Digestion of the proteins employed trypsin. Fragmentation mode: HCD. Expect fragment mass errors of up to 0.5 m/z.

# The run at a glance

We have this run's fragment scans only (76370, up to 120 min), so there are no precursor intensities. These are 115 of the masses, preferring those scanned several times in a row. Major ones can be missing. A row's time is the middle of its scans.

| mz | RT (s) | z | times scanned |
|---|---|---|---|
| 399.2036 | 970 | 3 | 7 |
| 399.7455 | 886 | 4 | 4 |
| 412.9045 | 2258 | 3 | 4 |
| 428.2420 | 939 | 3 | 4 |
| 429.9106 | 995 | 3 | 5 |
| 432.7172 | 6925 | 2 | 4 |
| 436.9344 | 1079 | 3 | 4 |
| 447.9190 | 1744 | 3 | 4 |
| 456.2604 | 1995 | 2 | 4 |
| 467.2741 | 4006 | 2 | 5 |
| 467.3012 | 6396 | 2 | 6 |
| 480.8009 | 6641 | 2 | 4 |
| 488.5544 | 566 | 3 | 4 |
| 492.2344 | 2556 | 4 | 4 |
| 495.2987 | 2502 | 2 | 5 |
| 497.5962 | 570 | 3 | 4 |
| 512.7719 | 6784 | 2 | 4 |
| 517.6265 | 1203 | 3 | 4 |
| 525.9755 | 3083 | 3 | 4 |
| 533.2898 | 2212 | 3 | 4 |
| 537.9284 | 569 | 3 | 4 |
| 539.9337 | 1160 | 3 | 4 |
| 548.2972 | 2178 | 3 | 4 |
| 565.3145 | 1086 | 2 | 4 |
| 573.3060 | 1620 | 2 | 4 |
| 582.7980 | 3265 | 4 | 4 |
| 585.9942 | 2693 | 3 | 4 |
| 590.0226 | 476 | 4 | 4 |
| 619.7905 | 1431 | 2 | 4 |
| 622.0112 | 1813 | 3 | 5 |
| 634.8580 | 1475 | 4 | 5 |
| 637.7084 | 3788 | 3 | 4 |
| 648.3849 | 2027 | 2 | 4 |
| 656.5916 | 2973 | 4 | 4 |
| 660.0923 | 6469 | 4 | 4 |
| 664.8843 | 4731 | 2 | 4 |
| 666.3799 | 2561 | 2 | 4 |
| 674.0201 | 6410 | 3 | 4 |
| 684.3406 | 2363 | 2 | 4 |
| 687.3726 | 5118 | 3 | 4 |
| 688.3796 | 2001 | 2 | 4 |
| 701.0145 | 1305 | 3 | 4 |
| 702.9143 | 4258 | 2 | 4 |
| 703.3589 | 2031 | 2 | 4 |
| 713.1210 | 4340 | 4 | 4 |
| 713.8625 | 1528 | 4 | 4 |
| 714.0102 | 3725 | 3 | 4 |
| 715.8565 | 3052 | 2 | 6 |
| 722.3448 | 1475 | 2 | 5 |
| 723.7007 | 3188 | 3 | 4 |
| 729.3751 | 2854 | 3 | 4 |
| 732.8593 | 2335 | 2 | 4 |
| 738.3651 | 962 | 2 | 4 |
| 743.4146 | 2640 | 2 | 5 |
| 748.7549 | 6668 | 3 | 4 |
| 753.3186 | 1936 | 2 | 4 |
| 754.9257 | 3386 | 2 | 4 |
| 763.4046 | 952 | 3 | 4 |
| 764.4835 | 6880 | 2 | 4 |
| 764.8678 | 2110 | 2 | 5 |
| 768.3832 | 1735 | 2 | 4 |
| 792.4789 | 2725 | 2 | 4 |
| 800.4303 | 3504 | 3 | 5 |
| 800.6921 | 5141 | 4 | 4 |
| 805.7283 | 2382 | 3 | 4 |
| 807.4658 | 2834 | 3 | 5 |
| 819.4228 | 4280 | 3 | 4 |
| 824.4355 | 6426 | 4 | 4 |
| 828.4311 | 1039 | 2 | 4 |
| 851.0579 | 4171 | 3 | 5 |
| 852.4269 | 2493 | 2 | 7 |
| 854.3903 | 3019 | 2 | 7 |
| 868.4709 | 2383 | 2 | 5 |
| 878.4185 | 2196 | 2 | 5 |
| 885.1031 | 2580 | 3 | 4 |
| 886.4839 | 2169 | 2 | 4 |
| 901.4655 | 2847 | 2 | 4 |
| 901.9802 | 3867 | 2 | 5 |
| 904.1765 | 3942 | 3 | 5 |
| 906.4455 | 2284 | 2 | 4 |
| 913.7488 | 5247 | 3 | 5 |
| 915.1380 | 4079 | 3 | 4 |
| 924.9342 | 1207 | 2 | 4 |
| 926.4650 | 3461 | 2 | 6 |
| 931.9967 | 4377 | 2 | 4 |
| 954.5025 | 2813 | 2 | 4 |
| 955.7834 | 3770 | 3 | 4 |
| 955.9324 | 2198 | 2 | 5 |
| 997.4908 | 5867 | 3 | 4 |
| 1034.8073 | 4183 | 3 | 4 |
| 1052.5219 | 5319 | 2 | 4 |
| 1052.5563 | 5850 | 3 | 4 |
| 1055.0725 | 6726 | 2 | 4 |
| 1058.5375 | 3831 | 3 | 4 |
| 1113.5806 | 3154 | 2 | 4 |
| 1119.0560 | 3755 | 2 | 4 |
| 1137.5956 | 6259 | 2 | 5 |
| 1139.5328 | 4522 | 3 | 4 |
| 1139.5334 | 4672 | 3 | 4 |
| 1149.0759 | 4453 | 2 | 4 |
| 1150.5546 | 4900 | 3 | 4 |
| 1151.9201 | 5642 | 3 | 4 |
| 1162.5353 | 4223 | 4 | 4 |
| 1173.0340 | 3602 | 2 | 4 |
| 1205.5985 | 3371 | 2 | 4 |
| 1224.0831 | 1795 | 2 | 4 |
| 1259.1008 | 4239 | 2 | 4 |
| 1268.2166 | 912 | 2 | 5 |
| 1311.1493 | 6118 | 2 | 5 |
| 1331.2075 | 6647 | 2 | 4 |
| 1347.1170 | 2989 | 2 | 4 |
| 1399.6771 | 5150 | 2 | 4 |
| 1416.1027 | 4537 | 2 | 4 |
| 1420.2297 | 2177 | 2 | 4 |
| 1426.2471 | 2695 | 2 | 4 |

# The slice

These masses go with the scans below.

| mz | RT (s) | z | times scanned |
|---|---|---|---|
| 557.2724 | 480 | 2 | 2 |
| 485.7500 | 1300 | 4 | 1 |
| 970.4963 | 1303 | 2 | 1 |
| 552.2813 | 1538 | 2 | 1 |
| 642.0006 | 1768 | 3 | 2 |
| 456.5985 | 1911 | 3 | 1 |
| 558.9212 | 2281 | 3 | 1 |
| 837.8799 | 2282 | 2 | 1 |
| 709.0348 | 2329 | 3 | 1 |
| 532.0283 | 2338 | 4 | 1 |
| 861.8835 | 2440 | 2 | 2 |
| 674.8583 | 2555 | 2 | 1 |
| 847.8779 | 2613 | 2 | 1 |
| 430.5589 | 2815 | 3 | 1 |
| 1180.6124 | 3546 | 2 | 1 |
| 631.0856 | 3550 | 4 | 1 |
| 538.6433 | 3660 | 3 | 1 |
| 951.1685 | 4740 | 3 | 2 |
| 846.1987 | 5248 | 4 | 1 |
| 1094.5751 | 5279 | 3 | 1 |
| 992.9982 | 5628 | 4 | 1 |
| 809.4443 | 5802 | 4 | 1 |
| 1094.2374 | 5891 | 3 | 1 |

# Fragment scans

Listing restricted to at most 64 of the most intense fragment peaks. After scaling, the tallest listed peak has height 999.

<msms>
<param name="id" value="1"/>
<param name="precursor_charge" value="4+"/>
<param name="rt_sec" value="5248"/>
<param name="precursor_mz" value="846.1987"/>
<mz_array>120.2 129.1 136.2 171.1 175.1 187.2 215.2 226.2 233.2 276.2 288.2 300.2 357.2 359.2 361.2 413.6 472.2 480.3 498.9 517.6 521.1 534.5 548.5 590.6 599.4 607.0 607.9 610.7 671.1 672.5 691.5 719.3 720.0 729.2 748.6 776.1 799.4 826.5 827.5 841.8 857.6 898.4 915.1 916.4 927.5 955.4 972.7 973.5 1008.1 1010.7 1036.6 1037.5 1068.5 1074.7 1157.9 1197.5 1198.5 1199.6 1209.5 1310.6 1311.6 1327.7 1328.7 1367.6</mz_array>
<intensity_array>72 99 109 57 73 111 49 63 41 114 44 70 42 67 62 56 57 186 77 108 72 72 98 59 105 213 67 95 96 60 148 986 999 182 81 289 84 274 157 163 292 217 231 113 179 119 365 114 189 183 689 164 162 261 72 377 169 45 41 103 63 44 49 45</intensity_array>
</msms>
Peak labels: [(175.1, "y1"), (359.2, "y3"), (472.2, "y4"), (607.0, "y10^2"), (671.1, "y11^2"), (719.3, "y12^2"), (776.1, "y13^2"), (857.6, "y14^2"), (915.1, "y15^2"), (610.7, "y15^3"), (972.7, "y16^2"), (1008.1, "y17^2"), (672.5, "y17^3"), (1036.6, "y18^2"), (691.5, "y18^3"), (729.2, "y19^3"), (1157.9, "y20^2"), (187.2, "b2"), (799.4, "b7"), (898.4, "b8"), (955.4, "b9"), (1068.5, "b10"), (1197.5, "b11"), (599.4, "b11^2"), (1310.6, "b12"), (1367.6, "b13"), (720.0, "b14^2"), (916.4, "b17^2"), (288.2, "a3"), (927.5, "a9"), (841.8, "prec-18^4"), (120.2, "immonium F"), (136.2, "immonium Y"), (1198.5, "b11 iso1"), (1311.6, "b12 iso1")]
Best candidate: GEEVDRIVGLEIGADDYIPKPFNPRELLAR
Reliability: 0.99

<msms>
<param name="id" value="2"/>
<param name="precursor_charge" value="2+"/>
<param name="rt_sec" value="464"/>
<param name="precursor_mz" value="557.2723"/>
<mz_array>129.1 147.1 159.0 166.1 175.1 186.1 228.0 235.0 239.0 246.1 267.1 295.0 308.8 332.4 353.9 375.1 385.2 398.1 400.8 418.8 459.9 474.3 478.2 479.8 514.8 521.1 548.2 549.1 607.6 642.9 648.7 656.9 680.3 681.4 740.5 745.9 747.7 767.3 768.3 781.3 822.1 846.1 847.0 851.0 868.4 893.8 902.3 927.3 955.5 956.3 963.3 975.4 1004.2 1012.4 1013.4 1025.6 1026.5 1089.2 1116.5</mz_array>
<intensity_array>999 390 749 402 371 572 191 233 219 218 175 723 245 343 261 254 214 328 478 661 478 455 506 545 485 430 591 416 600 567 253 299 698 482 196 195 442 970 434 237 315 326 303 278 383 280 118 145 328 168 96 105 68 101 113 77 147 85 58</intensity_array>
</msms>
Peak labels: [(147.1, "y1"), (680.3, "y7"), (767.3, "y8"), (868.4, "y9"), (955.5, "y10"), (478.2, "y10^2"), (1012.4, "y11"), (159.0, "b2"), (246.1, "b3"), (521.1, "b6"), (375.1, "y8-18^2"), (228.0, "b3-18"), (548.2, "prec-18^2"), (768.3, "y8 iso1"), (956.3, "y10 iso1")]
Best candidate: TGSTSSSSSGKK
Reliability: 0.99

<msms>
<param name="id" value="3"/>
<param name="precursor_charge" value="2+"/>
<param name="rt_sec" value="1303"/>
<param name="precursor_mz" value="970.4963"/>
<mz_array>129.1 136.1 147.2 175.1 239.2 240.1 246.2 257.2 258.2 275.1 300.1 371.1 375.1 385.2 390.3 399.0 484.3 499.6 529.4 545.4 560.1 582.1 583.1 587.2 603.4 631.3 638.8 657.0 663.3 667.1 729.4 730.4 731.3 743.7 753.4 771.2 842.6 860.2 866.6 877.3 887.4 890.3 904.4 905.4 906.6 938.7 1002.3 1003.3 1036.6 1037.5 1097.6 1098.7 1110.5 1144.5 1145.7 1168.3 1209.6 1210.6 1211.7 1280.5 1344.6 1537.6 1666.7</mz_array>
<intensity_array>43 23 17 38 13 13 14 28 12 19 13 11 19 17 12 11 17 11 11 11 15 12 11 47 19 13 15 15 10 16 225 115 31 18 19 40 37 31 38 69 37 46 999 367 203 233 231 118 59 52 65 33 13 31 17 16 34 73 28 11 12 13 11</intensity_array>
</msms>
Peak labels: [(1097.6, "y9"), (1210.6, "y10"), (129.1, "y1-18"), (257.2, "y2-18"), (877.3, "y7-18"), (136.1, "immonium Y"), (1098.7, "y9 iso1"), (1211.7, "y10 iso1")]
Best candidate: AM[+15.9949]RELLLSDEYAEQKK
Reliability: 0.90

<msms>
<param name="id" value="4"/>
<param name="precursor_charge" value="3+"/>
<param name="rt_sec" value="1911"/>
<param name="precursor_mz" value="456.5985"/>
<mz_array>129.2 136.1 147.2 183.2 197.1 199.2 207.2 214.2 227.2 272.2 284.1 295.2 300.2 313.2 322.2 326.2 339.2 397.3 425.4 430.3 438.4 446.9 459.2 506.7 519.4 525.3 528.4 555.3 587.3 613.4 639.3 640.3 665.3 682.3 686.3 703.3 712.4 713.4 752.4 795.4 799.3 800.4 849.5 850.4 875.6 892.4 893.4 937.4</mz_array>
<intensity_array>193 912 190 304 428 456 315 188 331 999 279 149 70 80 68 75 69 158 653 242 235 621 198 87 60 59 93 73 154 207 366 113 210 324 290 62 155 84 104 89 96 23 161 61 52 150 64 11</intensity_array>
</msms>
Peak labels: [(147.2, "y1"), (284.1, "y2"), (397.3, "y3"), (199.2, "y3^2"), (682.3, "y5"), (795.4, "y6"), (892.4, "y7"), (446.9, "y7^2"), (528.4, "y8^2"), (313.2, "b3"), (686.3, "b6"), (800.4, "b7"), (875.6, "y7-17"), (519.4, "y8-18^2"), (295.2, "b3-18"), (459.2, "b4-17"), (214.2, "a2"), (136.1, "immonium Y"), (893.4, "y7 iso1")]
Best candidate: QLAYPINK[+43.0058]LHK
Reliability: 0.65
Close rivals: another sequence or form 0.35

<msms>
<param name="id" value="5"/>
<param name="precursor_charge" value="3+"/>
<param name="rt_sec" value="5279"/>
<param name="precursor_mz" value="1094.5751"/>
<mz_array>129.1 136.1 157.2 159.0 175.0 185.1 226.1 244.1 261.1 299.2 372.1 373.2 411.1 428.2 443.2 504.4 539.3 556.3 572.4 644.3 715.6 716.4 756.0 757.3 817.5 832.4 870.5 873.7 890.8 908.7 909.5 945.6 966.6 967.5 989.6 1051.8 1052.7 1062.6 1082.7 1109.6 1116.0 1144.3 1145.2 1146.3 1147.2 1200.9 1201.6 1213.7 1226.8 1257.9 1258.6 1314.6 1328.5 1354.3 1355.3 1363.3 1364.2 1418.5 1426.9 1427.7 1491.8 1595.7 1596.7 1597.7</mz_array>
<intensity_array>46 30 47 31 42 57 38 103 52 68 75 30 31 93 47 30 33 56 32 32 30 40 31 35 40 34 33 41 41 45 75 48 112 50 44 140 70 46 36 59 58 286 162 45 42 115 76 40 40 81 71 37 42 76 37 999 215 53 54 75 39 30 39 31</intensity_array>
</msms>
Peak labels: [(175.0, "y1"), (716.4, "y14^2"), (817.5, "y16^2"), (966.6, "y18^2"), (1051.8, "y20^2"), (1116.0, "y21^2"), (1144.3, "y22^2"), (1200.9, "y23^2"), (1257.9, "y24^2"), (1314.6, "y25^2"), (1363.3, "y26^2"), (1491.8, "y28^2"), (185.1, "b2"), (299.2, "b3"), (428.2, "b4"), (556.3, "b5"), (244.1, "y2-18"), (411.1, "b4-17"), (159.0, "immonium W")]
Best candidate: AINEQPLNLGQGIWLSDSAEGN[+0.9840]LRSAIAVSR picked at isotope +1
Reliability: 0.45
Close rivals: AINEQPLNLGQ[+0.9840]GIWLSDSAEGNLRSAIAVSR picked at isotope +1 0.35; another sequence or form 0.20

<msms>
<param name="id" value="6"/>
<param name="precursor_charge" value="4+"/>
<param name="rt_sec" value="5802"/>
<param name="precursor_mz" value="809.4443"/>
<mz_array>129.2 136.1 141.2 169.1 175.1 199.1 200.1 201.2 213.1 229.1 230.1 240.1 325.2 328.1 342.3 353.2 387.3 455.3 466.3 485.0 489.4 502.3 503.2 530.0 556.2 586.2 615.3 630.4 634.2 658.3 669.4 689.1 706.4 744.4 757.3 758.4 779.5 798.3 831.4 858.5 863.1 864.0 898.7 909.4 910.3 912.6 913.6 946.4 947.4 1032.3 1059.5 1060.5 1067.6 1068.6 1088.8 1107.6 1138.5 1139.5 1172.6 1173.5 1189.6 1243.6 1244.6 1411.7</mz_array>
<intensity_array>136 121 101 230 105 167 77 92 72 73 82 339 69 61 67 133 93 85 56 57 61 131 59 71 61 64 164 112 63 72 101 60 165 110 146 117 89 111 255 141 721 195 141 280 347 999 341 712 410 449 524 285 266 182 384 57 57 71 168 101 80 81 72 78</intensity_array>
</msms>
Peak labels: [(175.1, "y1"), (387.3, "y3"), (502.3, "y4"), (615.3, "y5"), (744.4, "y6"), (831.4, "y7"), (946.4, "y8"), (1059.5, "y9"), (1172.6, "y10"), (1243.6, "y11"), (1411.7, "y13"), (706.4, "y13^2"), (634.2, "b12^2"), (863.1, "b16^2"), (912.6, "b17^2"), (1032.3, "b20^2"), (1088.8, "b21^2"), (909.4, "b9-17"), (503.2, "y4 iso1"), (947.4, "y8 iso1"), (1060.5, "y9 iso1"), (1173.5, "y10 iso1"), (1244.6, "y11 iso1")]
Best candidate: VKSQAIEGLVK[+43.0058]ANDIDVPAALIDSEIDVLR
Reliability: 0.20
Close rivals: [+43.0058]-VKSQAIEGLVKANDIDVPAALIDSEIDVLR 0.15; VK[+43.0058]SQAIEGLVKANDIDVPAALIDSEIDVLR 0.10; another sequence or form 0.55
The peaks do not settle the modification site.

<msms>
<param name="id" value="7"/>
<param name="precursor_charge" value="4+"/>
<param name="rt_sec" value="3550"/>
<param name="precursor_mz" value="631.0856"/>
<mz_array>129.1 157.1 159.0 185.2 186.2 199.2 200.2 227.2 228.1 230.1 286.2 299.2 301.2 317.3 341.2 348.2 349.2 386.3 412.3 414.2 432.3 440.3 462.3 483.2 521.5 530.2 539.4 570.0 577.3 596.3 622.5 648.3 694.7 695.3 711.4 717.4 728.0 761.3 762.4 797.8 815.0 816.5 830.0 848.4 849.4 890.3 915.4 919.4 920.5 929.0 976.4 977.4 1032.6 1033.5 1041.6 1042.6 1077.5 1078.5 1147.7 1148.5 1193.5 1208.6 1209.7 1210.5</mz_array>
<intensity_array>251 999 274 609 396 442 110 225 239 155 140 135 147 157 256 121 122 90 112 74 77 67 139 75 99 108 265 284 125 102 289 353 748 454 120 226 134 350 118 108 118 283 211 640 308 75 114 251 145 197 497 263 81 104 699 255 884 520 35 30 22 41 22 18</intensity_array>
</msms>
Peak labels: [(317.3, "y3"), (159.0, "y3^2"), (432.3, "y4"), (761.3, "y7"), (1208.6, "y11"), (815.0, "y14^2"), (929.0, "y16^2"), (1041.6, "y18^2"), (694.7, "y18^3"), (728.0, "y19^3"), (227.2, "b2"), (341.2, "b3"), (440.3, "b4"), (129.1, "y1-18"), (299.2, "y3-18"), (414.2, "y4-18"), (530.2, "y5-17"), (1032.6, "y18-18^2"), (199.2, "a2"), (412.3, "a4"), (648.3, "b11-18^2 or b6-17"), (762.4, "y7 iso1"), (1209.7, "y11 iso1")]
Best candidate: ILNVPQDLYEKGYVKDVDDGLK
Reliability: 0.90

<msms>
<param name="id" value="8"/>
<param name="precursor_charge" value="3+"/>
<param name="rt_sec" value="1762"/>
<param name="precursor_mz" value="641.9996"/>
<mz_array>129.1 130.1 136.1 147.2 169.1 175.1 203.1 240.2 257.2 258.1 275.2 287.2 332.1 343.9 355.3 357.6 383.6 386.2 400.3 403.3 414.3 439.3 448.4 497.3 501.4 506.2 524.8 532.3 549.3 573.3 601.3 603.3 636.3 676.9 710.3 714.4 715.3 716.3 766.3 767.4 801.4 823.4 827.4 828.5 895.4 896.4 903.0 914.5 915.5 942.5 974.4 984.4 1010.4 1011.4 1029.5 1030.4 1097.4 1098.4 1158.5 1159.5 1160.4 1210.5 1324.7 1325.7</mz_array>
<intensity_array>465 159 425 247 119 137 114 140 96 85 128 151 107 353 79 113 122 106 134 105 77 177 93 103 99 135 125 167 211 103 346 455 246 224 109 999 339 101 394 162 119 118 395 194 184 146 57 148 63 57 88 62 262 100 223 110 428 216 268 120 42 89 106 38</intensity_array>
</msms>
Peak labels: [(147.2, "y1"), (275.2, "y2"), (403.3, "y3"), (532.3, "y4"), (603.3, "y5"), (766.3, "y6"), (383.6, "y6^2"), (895.4, "y7"), (448.4, "y7^2"), (1010.4, "y8"), (1097.4, "y9"), (549.3, "y9^2"), (1210.5, "y10"), (203.1, "b2"), (601.3, "b5"), (714.4, "b6"), (357.6, "b6^2"), (827.4, "b7"), (414.3, "b7^2"), (914.5, "b8"), (1029.5, "b9"), (1158.5, "b10"), (129.1, "y1-18"), (257.2, "y2-18"), (386.2, "y3-17"), (175.1, "a2"), (506.2, "y8^2 or b9-18^2"), (636.3, "prec-18^3"), (136.1, "immonium Y"), (715.3, "b6 iso1"), (767.4, "y6 iso1"), (828.5, "b7 iso1"), (915.5, "b8 iso1"), (1011.4, "y8 iso1"), (1030.4, "b9 iso1"), (1098.4, "y9 iso1"), (1159.5, "b10 iso1")]
Best candidate: AMRELLLSDEYAEQKK
Reliability: 0.99

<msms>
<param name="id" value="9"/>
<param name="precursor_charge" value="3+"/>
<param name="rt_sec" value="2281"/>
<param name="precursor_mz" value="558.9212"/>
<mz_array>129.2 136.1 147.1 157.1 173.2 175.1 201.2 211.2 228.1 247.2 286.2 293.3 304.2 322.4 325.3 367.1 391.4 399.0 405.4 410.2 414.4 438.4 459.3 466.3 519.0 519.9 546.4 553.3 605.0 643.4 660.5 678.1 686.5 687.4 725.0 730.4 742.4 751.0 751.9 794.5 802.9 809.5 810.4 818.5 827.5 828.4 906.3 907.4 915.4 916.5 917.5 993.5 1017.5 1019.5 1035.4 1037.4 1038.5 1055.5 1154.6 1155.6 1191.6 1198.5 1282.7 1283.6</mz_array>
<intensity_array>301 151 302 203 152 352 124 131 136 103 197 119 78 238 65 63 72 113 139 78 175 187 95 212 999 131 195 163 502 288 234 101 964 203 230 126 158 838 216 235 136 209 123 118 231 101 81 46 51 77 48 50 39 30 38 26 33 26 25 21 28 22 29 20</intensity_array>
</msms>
Peak labels: [(466.3, "y3"), (519.0, "y7^2"), (605.0, "y9^2"), (686.5, "y10^2"), (794.5, "y12^2"), (304.2, "b3"), (1019.5, "y7-17"), (147.1, "a2"), (157.1, "b2-18 or y1-18"), (175.1, "y1 or b2"), (286.2, "y2-17 or b3-18"), (751.0, "y11^2 or b12^2"), (553.3, "prec-18^3"), (136.1, "immonium Y")]
Best candidate: SSEYGDLRWDYQR
Reliability: 0.99

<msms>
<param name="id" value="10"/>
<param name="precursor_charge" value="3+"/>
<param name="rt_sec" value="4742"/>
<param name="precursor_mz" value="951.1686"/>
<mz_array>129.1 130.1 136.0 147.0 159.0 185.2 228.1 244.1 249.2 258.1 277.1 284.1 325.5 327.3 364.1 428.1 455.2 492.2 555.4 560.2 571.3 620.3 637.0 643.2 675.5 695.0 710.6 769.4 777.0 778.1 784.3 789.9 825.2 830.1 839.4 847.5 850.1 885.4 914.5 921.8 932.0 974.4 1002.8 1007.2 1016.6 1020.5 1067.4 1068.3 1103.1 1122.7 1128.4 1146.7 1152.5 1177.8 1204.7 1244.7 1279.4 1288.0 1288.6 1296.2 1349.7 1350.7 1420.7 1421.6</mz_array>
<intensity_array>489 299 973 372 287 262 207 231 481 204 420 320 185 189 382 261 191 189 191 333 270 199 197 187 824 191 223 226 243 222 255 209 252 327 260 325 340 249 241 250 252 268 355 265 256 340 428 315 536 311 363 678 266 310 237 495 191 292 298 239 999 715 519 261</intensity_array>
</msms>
Peak labels: [(147.0, "y1"), (492.2, "y4"), (620.3, "y5"), (1020.5, "y9"), (1349.7, "y12"), (675.5, "y12^2"), (1420.7, "y13"), (974.4, "y19^2"), (1002.8, "y20^2"), (1067.4, "y21^2"), (1103.1, "y22^2"), (1146.7, "y23^2"), (1244.7, "y25^2"), (830.1, "y25^3"), (1288.6, "y26^2"), (277.1, "b2"), (364.1, "b3"), (560.2, "b5"), (228.1, "y2-18"), (249.2, "a2"), (136.0, "immonium Y"), (1350.7, "y12 iso1"), (1421.6, "y13 iso1")]
Best candidate: YLSPVSAEGAQGGTIAPMTGTIEKVFVK
Reliability: 0.90

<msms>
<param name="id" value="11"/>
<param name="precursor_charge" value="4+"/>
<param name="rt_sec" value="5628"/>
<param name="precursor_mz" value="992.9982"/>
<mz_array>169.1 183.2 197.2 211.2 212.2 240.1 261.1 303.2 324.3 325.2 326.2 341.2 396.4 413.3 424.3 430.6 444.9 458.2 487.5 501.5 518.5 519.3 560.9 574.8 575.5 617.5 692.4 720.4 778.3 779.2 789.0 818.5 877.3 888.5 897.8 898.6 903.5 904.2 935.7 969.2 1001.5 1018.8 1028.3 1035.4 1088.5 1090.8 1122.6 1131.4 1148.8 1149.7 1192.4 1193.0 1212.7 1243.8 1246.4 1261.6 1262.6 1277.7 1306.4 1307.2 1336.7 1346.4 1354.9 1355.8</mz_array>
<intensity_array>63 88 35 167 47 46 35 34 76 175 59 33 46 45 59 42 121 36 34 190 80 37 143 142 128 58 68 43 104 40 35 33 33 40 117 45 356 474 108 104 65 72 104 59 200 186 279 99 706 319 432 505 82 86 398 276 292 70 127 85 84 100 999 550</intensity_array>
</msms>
Peak labels: [(969.2, "y16^2"), (1018.8, "y17^2"), (1148.8, "y19^2"), (1192.4, "y20^2"), (1277.7, "y22^2"), (1306.4, "y23^2"), (1354.9, "y24^2"), (903.5, "y24^3"), (1028.3, "y27^3"), (211.2, "b2"), (720.4, "b6"), (888.5, "b8"), (444.9, "b8^2"), (1001.5, "b9"), (501.5, "b9^2"), (574.8, "b10^2"), (1261.6, "b11"), (1243.8, "b11-18"), (183.2, "a2"), (692.4, "a6")]
Best candidate: IPAWDHPALFIPGGNSPYVSEQYRDDLLAQFPQAR
Reliability: 0.90

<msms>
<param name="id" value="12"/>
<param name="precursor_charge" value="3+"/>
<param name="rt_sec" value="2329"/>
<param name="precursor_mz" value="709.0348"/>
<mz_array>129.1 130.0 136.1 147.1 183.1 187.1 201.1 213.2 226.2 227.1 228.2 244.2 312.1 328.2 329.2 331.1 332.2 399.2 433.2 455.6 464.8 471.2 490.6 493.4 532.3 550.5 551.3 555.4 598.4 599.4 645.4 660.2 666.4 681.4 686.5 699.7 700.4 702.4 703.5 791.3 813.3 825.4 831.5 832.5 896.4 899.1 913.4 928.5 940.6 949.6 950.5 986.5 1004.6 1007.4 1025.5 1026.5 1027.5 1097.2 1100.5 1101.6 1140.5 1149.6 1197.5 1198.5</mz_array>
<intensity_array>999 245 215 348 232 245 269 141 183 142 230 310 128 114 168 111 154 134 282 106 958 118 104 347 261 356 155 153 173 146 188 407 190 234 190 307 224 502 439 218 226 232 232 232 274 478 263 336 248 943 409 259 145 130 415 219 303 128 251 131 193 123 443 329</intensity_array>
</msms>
Peak labels: [(147.1, "y1"), (332.2, "y3"), (433.2, "y4"), (532.3, "y5"), (645.4, "y6"), (702.4, "y7"), (831.5, "y8"), (928.5, "y9"), (464.8, "y9^2"), (493.4, "y10^2"), (1100.5, "y11"), (825.4, "y15^2"), (899.1, "y16^2"), (949.6, "y17^2"), (1027.5, "y19^2"), (228.2, "b3"), (896.4, "b8"), (1025.5, "b9"), (1140.5, "b10"), (1197.5, "b11"), (940.6, "y17-18^2"), (1007.4, "b9-18"), (129.1, "b2 or y1-18"), (329.2, "b4 or y10^3"), (550.5, "y11^2 or y15^3"), (136.1, "immonium Y"), (1026.5, "b9 iso1"), (1101.6, "y11 iso1"), (1198.5, "b11 iso1")]
Best candidate: AGVTFRYTEN[+0.9840]GPEGLVTGKK
Reliability: 0.95

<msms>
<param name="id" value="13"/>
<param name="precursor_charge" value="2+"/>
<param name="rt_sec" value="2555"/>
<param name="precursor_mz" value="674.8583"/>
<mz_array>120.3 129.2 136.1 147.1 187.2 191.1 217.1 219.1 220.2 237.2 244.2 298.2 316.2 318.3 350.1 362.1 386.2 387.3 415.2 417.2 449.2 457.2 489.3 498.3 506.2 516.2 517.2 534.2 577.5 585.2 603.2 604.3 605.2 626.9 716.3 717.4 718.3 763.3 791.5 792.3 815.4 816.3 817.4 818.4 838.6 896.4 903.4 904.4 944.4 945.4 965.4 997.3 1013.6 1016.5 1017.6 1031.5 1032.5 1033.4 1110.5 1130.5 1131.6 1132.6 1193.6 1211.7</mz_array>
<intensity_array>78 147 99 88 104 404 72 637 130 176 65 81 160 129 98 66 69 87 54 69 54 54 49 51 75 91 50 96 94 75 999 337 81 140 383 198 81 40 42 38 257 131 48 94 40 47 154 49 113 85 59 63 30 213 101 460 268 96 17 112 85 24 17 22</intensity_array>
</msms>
Peak labels: [(147.1, "y1"), (362.1, "y4"), (449.2, "y5"), (603.2, "y7"), (716.3, "y8"), (815.4, "y9"), (944.4, "y10"), (1031.5, "y11"), (1130.5, "y12"), (219.1, "b2"), (318.3, "b3"), (534.2, "b5"), (489.3, "y6-17"), (585.2, "y7-18"), (1013.6, "y11-18"), (516.2, "b5-18"), (191.1, "a2"), (1016.5, "a11"), (604.3, "y7 iso1"), (717.4, "y8 iso1"), (816.3, "y9 iso1"), (945.4, "y10 iso1"), (1032.5, "y11 iso1")]
Best candidate: AFVSEVLPGSGSAK
Reliability: 0.99

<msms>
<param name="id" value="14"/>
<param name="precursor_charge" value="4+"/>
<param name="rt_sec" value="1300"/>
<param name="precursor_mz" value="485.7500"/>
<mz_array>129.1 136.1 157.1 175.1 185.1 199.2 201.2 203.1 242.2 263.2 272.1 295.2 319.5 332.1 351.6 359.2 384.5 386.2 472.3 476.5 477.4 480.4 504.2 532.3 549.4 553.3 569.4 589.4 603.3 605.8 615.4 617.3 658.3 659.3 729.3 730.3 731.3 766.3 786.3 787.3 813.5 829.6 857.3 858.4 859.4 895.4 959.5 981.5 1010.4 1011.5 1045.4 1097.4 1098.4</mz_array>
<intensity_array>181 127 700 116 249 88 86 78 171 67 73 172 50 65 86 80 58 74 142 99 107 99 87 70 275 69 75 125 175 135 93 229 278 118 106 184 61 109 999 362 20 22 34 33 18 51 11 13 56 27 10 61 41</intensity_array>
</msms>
Compared with scan 8, the neutral mass is about 15.99 Da heavier. Shared peaks include scan 8's y4, y5, y6, y7, y8, y9 and y9^2. Shifted by that mass: scan 8's b5 to 617.3, b6 to 730.3, b9 to 1045.4.
Peak labels: [(532.3, "y4"), (603.3, "y5"), (766.3, "y6"), (895.4, "y7"), (1010.4, "y8"), (1097.4, "y9"), (549.4, "y9^2"), (605.8, "y10^2"), (504.2, "b4"), (617.3, "b5"), (730.3, "b6"), (1045.4, "b9"), (386.2, "y3-17"), (201.2, "b2-18"), (136.1, "immonium Y"), (731.3, "b6 iso1"), (1011.5, "y8 iso1"), (1098.4, "y9 iso1")]
Best candidate: AM[+15.9949]RELLLSDEYAEQKK
Reliability: 0.99

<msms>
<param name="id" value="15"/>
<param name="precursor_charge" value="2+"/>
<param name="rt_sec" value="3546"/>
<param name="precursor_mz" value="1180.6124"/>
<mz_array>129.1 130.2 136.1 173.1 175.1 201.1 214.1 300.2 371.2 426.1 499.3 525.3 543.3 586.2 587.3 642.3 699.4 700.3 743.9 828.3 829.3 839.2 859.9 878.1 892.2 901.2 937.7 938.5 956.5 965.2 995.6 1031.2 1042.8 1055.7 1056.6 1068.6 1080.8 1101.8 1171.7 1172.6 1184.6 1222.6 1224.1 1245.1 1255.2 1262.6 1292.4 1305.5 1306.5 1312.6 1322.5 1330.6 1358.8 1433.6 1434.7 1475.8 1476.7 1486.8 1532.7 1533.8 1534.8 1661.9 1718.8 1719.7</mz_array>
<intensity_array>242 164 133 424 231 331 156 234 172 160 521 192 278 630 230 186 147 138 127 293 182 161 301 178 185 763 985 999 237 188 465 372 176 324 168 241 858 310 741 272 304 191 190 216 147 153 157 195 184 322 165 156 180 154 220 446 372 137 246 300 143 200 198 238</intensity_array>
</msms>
Peak labels: [(175.1, "y1"), (499.3, "y4"), (586.2, "y5"), (956.5, "y8"), (1055.7, "y9"), (1184.6, "y10"), (1312.6, "y11"), (1475.8, "y12"), (1718.8, "y15"), (859.9, "y15^2"), (995.6, "y18^2"), (1031.2, "y19^2"), (1080.8, "y20^2"), (201.1, "b2"), (300.2, "b3"), (371.2, "b4"), (543.3, "b6"), (642.3, "b7"), (1305.5, "b13"), (525.3, "b6-18"), (173.1, "a2"), (699.4, "b8 or y6"), (828.3, "b9 or y7"), (1532.7, "y13 or b15"), (1661.9, "y14 or b16"), (1171.7, "prec-18^2"), (136.1, "immonium Y"), (587.3, "y5 iso1"), (1056.6, "y9 iso1"), (1306.5, "b13 iso1"), (1476.7, "y12 iso1"), (1719.7, "y15 iso1")]
Best candidate: TVVADGVGQ[+0.9840]GYKEVQEISPNLR
Reliability: 0.85
Close rivals: another sequence or form 0.15

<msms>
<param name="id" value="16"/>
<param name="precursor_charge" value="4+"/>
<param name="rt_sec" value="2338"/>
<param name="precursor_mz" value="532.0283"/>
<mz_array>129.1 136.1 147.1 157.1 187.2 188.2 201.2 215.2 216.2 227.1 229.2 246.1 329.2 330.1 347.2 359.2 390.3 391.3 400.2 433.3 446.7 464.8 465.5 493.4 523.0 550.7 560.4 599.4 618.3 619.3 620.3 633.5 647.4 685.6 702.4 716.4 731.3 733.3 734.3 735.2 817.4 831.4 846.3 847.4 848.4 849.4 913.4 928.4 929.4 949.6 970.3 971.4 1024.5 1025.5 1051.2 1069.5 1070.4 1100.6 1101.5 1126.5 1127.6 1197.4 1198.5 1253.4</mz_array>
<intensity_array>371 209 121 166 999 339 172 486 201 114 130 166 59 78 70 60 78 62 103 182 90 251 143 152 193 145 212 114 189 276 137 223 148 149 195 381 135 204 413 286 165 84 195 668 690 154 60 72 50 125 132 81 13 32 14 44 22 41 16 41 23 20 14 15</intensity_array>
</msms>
The same neutral mass as scan 12, in a different charge state and at about the same time. Recurring here: that scan's y4, y7, y8, y9, y9^2, y10^2, y11 and y17^2.
Peak labels: [(147.1, "y1"), (433.3, "y4"), (702.4, "y7"), (831.4, "y8"), (928.4, "y9"), (464.8, "y9^2"), (493.4, "y10^2"), (1100.6, "y11"), (949.6, "y17^2"), (633.5, "y17^3"), (129.1, "b2"), (329.2, "b4"), (1025.5, "b9"), (1197.4, "b11"), (599.4, "b11^2"), (847.4, "b16^2"), (550.7, "y11^2 or y15^3"), (685.6, "y19^3 or y7-17"), (136.1, "immonium Y"), (929.4, "y9 iso1"), (1101.5, "y11 iso1"), (1198.5, "b11 iso1")]
Best candidate: AGVTFRYTEN[+0.9840]GPEGLVTGKK
Reliability: 0.98

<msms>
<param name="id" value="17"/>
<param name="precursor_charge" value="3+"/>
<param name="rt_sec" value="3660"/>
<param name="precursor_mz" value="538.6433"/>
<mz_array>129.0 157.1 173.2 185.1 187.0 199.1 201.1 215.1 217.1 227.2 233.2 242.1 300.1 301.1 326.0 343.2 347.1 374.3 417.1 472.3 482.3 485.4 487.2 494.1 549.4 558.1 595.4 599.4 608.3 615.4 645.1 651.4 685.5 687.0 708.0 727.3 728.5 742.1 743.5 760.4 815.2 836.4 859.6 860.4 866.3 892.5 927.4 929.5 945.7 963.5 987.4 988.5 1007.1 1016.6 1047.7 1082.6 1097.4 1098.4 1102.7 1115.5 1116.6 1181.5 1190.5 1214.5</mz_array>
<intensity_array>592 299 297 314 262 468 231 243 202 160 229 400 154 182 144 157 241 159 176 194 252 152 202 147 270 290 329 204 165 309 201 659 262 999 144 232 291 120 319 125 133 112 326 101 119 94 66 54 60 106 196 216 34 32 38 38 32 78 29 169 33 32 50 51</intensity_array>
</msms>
Peak labels: [(374.3, "y3"), (487.2, "y4"), (615.4, "y5"), (728.5, "y6"), (859.6, "y7"), (987.4, "y8"), (494.1, "y8^2"), (1115.5, "y9"), (608.3, "y10^2"), (651.4, "y11^2"), (687.0, "y12^2"), (743.5, "y13^2"), (129.0, "b2"), (242.1, "b3"), (860.4, "y7 iso1"), (1116.6, "y9 iso1")]
Best candidate: GALASVQQMIQLARK
Reliability: 0.99

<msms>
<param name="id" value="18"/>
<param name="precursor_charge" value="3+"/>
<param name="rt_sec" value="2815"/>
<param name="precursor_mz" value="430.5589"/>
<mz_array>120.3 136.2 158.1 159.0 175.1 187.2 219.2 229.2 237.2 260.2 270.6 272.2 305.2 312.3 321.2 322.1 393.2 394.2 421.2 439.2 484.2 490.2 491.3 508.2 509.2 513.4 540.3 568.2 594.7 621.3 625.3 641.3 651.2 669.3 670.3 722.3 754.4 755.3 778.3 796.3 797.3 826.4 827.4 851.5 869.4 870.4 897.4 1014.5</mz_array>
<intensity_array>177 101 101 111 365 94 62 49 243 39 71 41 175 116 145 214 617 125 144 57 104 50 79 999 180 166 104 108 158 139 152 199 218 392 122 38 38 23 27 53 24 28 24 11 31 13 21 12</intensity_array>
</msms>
Peak labels: [(175.1, "y1"), (322.1, "y2"), (393.2, "y3"), (508.2, "y4"), (621.3, "y5"), (722.3, "y6"), (869.4, "y7"), (513.4, "y8^2"), (594.7, "y9^2"), (421.2, "b3"), (568.2, "b4"), (669.3, "b5"), (897.4, "b7"), (158.1, "y1-17"), (305.2, "y2-17"), (490.2, "y4-18"), (491.3, "y4-17"), (851.5, "y7-18"), (237.2, "a2"), (540.3, "a4"), (120.3, "immonium F"), (136.2, "immonium Y"), (394.2, "y3 iso1"), (509.2, "y4 iso1"), (670.3, "b5 iso1"), (870.4, "y7 iso1")]
Best candidate: TYRFTIDAFR
Reliability: 0.99

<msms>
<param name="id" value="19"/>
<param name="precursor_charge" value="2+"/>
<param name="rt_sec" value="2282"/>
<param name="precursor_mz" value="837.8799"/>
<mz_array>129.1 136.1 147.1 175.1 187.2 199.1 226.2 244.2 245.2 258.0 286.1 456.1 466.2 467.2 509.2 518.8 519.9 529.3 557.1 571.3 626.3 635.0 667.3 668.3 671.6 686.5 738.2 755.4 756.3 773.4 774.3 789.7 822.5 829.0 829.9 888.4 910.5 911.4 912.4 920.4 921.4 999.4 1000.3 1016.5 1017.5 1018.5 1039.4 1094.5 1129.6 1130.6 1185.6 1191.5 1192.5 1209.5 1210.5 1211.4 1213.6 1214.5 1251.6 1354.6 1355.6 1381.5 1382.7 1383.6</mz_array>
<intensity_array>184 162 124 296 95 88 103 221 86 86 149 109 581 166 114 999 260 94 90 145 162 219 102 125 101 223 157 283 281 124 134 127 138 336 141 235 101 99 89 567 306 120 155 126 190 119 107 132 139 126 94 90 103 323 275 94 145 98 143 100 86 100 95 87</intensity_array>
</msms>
Same neutral mass as scan 9, at another charge and at about the same time. Shared peaks include that scan's y3, y7^2 and y10^2.
Peak labels: [(466.2, "y3"), (518.8, "y7^2"), (686.5, "y10^2"), (1094.5, "b9"), (1209.5, "b10"), (1192.5, "b10-17"), (147.1, "a2"), (175.1, "b2 or y1"), (286.1, "y2-17 or b3-18"), (1191.5, "b10-18 or y9-17"), (1354.6, "b11-18 or y10-17"), (829.0, "prec-18^2"), (136.1, "immonium Y"), (1210.5, "b10 iso1")]
Best candidate: SSEYGDLRWDYQR
Reliability: 0.99

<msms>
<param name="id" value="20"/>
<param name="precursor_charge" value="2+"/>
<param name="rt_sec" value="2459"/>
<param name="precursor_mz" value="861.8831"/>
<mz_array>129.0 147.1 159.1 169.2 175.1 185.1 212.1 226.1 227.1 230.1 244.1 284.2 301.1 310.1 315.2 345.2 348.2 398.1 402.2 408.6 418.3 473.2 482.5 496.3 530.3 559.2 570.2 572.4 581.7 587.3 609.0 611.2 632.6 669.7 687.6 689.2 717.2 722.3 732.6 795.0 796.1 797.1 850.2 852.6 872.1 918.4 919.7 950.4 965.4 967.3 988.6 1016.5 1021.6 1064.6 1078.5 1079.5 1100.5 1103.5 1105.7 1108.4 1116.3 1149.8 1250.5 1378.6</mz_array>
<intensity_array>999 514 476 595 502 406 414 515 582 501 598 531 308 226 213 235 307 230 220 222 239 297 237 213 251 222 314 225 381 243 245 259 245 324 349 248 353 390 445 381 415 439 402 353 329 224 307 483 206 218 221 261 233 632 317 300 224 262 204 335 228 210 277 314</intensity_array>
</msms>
Peak labels: [(244.1, "y2"), (345.2, "y3"), (473.2, "y4"), (315.2, "b2"), (559.2, "b4"), (722.3, "b5"), (950.4, "b7"), (1078.5, "b8"), (1250.5, "b10"), (1378.6, "b11"), (226.1, "y2-18"), (402.2, "a3"), (852.6, "prec-18^2")]
Best candidate: WKDEYLDQGN[+0.9840]QTQP
Reliability: 0.55
Close rivals: WKDEYLDQ[+0.9840]GNQTQP 0.35
The peaks do not settle the modification site.

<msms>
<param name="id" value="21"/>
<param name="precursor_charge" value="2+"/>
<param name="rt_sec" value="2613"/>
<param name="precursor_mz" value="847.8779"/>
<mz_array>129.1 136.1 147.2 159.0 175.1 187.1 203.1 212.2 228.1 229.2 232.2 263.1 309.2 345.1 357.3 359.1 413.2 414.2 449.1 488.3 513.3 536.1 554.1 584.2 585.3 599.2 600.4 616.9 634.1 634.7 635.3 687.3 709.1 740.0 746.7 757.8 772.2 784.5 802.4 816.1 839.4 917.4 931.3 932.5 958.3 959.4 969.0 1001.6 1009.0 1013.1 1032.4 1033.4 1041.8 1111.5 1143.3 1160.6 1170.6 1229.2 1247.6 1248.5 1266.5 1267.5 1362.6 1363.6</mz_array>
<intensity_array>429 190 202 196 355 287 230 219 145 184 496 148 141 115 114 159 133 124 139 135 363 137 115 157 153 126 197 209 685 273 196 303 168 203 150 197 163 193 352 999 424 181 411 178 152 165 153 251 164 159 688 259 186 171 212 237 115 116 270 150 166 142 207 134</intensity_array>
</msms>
Peak labels: [(175.1, "y1"), (232.2, "y2"), (345.1, "y3"), (513.3, "y5"), (600.4, "y6"), (687.3, "y7"), (802.4, "y8"), (931.3, "y9"), (1032.4, "y10"), (1160.6, "y11"), (1247.6, "y12"), (1362.6, "y13"), (932.5, "y9 iso1"), (1033.4, "y10 iso1"), (1248.5, "y12 iso1"), (1363.6, "y13 iso1")]
Best candidate: NAFDSQTEDSSPAIGR
Reliability: 0.90

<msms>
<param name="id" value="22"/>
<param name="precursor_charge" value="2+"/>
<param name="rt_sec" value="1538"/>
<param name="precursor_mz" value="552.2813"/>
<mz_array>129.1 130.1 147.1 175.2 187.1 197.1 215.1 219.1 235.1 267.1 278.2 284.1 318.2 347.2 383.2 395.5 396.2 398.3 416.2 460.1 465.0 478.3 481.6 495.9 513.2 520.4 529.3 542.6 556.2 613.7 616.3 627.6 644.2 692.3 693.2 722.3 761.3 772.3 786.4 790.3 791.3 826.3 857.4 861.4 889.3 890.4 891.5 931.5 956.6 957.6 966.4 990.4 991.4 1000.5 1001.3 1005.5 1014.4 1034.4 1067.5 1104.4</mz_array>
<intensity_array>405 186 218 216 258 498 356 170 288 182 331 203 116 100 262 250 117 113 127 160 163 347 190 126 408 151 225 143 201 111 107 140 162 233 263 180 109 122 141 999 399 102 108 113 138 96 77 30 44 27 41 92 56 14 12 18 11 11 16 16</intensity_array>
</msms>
Peak labels: [(147.1, "y1"), (278.2, "y2"), (556.2, "y4"), (693.2, "y5"), (790.3, "y6"), (889.3, "y7"), (990.4, "y8"), (495.9, "y8^2"), (215.1, "b2"), (826.3, "b7"), (129.1, "y1-18"), (772.3, "y6-18"), (197.1, "b2-18"), (187.1, "a2"), (383.2, "a4"), (347.2, "y5^2 or b6-18^2"), (791.3, "y6 iso1"), (890.4, "y7 iso1"), (991.4, "y8 iso1")]
Best candidate: LTVPHYDMK
Reliability: 0.98

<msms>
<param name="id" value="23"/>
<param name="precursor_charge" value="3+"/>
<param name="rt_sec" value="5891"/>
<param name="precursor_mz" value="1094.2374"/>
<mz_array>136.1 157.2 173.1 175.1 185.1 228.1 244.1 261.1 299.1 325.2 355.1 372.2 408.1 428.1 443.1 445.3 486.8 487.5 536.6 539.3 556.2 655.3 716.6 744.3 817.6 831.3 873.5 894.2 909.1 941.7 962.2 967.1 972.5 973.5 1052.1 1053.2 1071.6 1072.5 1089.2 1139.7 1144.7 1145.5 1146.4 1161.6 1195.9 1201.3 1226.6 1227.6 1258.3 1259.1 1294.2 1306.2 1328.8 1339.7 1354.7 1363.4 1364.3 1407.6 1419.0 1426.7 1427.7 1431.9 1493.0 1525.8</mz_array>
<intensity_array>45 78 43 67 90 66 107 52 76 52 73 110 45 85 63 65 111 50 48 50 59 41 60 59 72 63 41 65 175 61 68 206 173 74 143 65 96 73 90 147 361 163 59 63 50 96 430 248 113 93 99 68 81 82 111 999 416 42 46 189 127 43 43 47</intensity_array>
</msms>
Peak labels: [(175.1, "y1"), (972.5, "y9"), (486.8, "y9^2"), (1431.9, "y14"), (716.6, "y14^2"), (817.6, "y16^2"), (967.1, "y18^2"), (1052.1, "y20^2"), (1201.3, "y23^2"), (1258.3, "y24^2"), (1363.4, "y26^2"), (909.1, "y26^3"), (185.1, "b2"), (299.1, "b3"), (428.1, "b4"), (556.2, "b5"), (244.1, "y2-18"), (1161.6, "b11-17"), (1144.7, "y11 or y22^2"), (1354.7, "y26-17^2 or y26-18^2"), (973.5, "y9 iso1")]
Best candidate: AINEQPLNLGQGIWLSDSAEGN[+0.9840]LRSAIAVSR
Reliability: 0.75
Close rivals: another sequence or form 0.25

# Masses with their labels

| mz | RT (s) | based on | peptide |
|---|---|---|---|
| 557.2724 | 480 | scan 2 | TGSTSSSSSGKK |
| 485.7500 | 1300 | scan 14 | AM[+15.9949]RELLLSDEYAEQKK |
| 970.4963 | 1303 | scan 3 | AM[+15.9949]RELLLSDEYAEQKK |
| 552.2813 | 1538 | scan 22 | LTVPHYDMK |
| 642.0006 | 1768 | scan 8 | AMRELLLSDEYAEQKK |
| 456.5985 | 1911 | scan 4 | QLAYPINK[+43.0058]LHK (uncertain) |
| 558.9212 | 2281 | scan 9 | SSEYGDLRWDYQR |
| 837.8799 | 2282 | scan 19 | SSEYGDLRWDYQR |
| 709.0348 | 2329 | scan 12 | AGVTFRYTEN[+0.9840]GPEGLVTGKK |
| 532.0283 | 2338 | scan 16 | AGVTFRYTEN[+0.9840]GPEGLVTGKK |
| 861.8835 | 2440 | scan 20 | WKDEYLDQGN[+0.9840]QTQP (site uncertain) |
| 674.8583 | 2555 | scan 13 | AFVSEVLPGSGSAK |
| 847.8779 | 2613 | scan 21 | NAFDSQTEDSSPAIGR |
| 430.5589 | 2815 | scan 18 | TYRFTIDAFR |
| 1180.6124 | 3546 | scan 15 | TVVADGVGQ[+0.9840]GYKEVQEISPNLR |
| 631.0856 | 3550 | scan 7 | ILNVPQDLYEKGYVKDVDDGLK |
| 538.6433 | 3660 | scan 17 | GALASVQQMIQLARK |
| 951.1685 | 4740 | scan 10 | YLSPVSAEGAQGGTIAPMTGTIEKVFVK |
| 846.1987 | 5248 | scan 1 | GEEVDRIVGLEIGADDYIPKPFNPRELLAR |
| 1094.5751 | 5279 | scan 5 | AINEQPLNLGQGIWLSDSAEGN[+0.9840]LRSAIAVSR picked at isotope +1 (only a guess) |
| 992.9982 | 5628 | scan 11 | IPAWDHPALFIPGGNSPYVSEQYRDDLLAQFPQAR |
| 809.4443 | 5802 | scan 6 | VKSQAIEGLVK[+43.0058]ANDIDVPAALIDSEIDVLR (only a guess) |
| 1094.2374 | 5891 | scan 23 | AINEQPLNLGQGIWLSDSAEGN[+0.9840]LRSAIAVSR (uncertain) |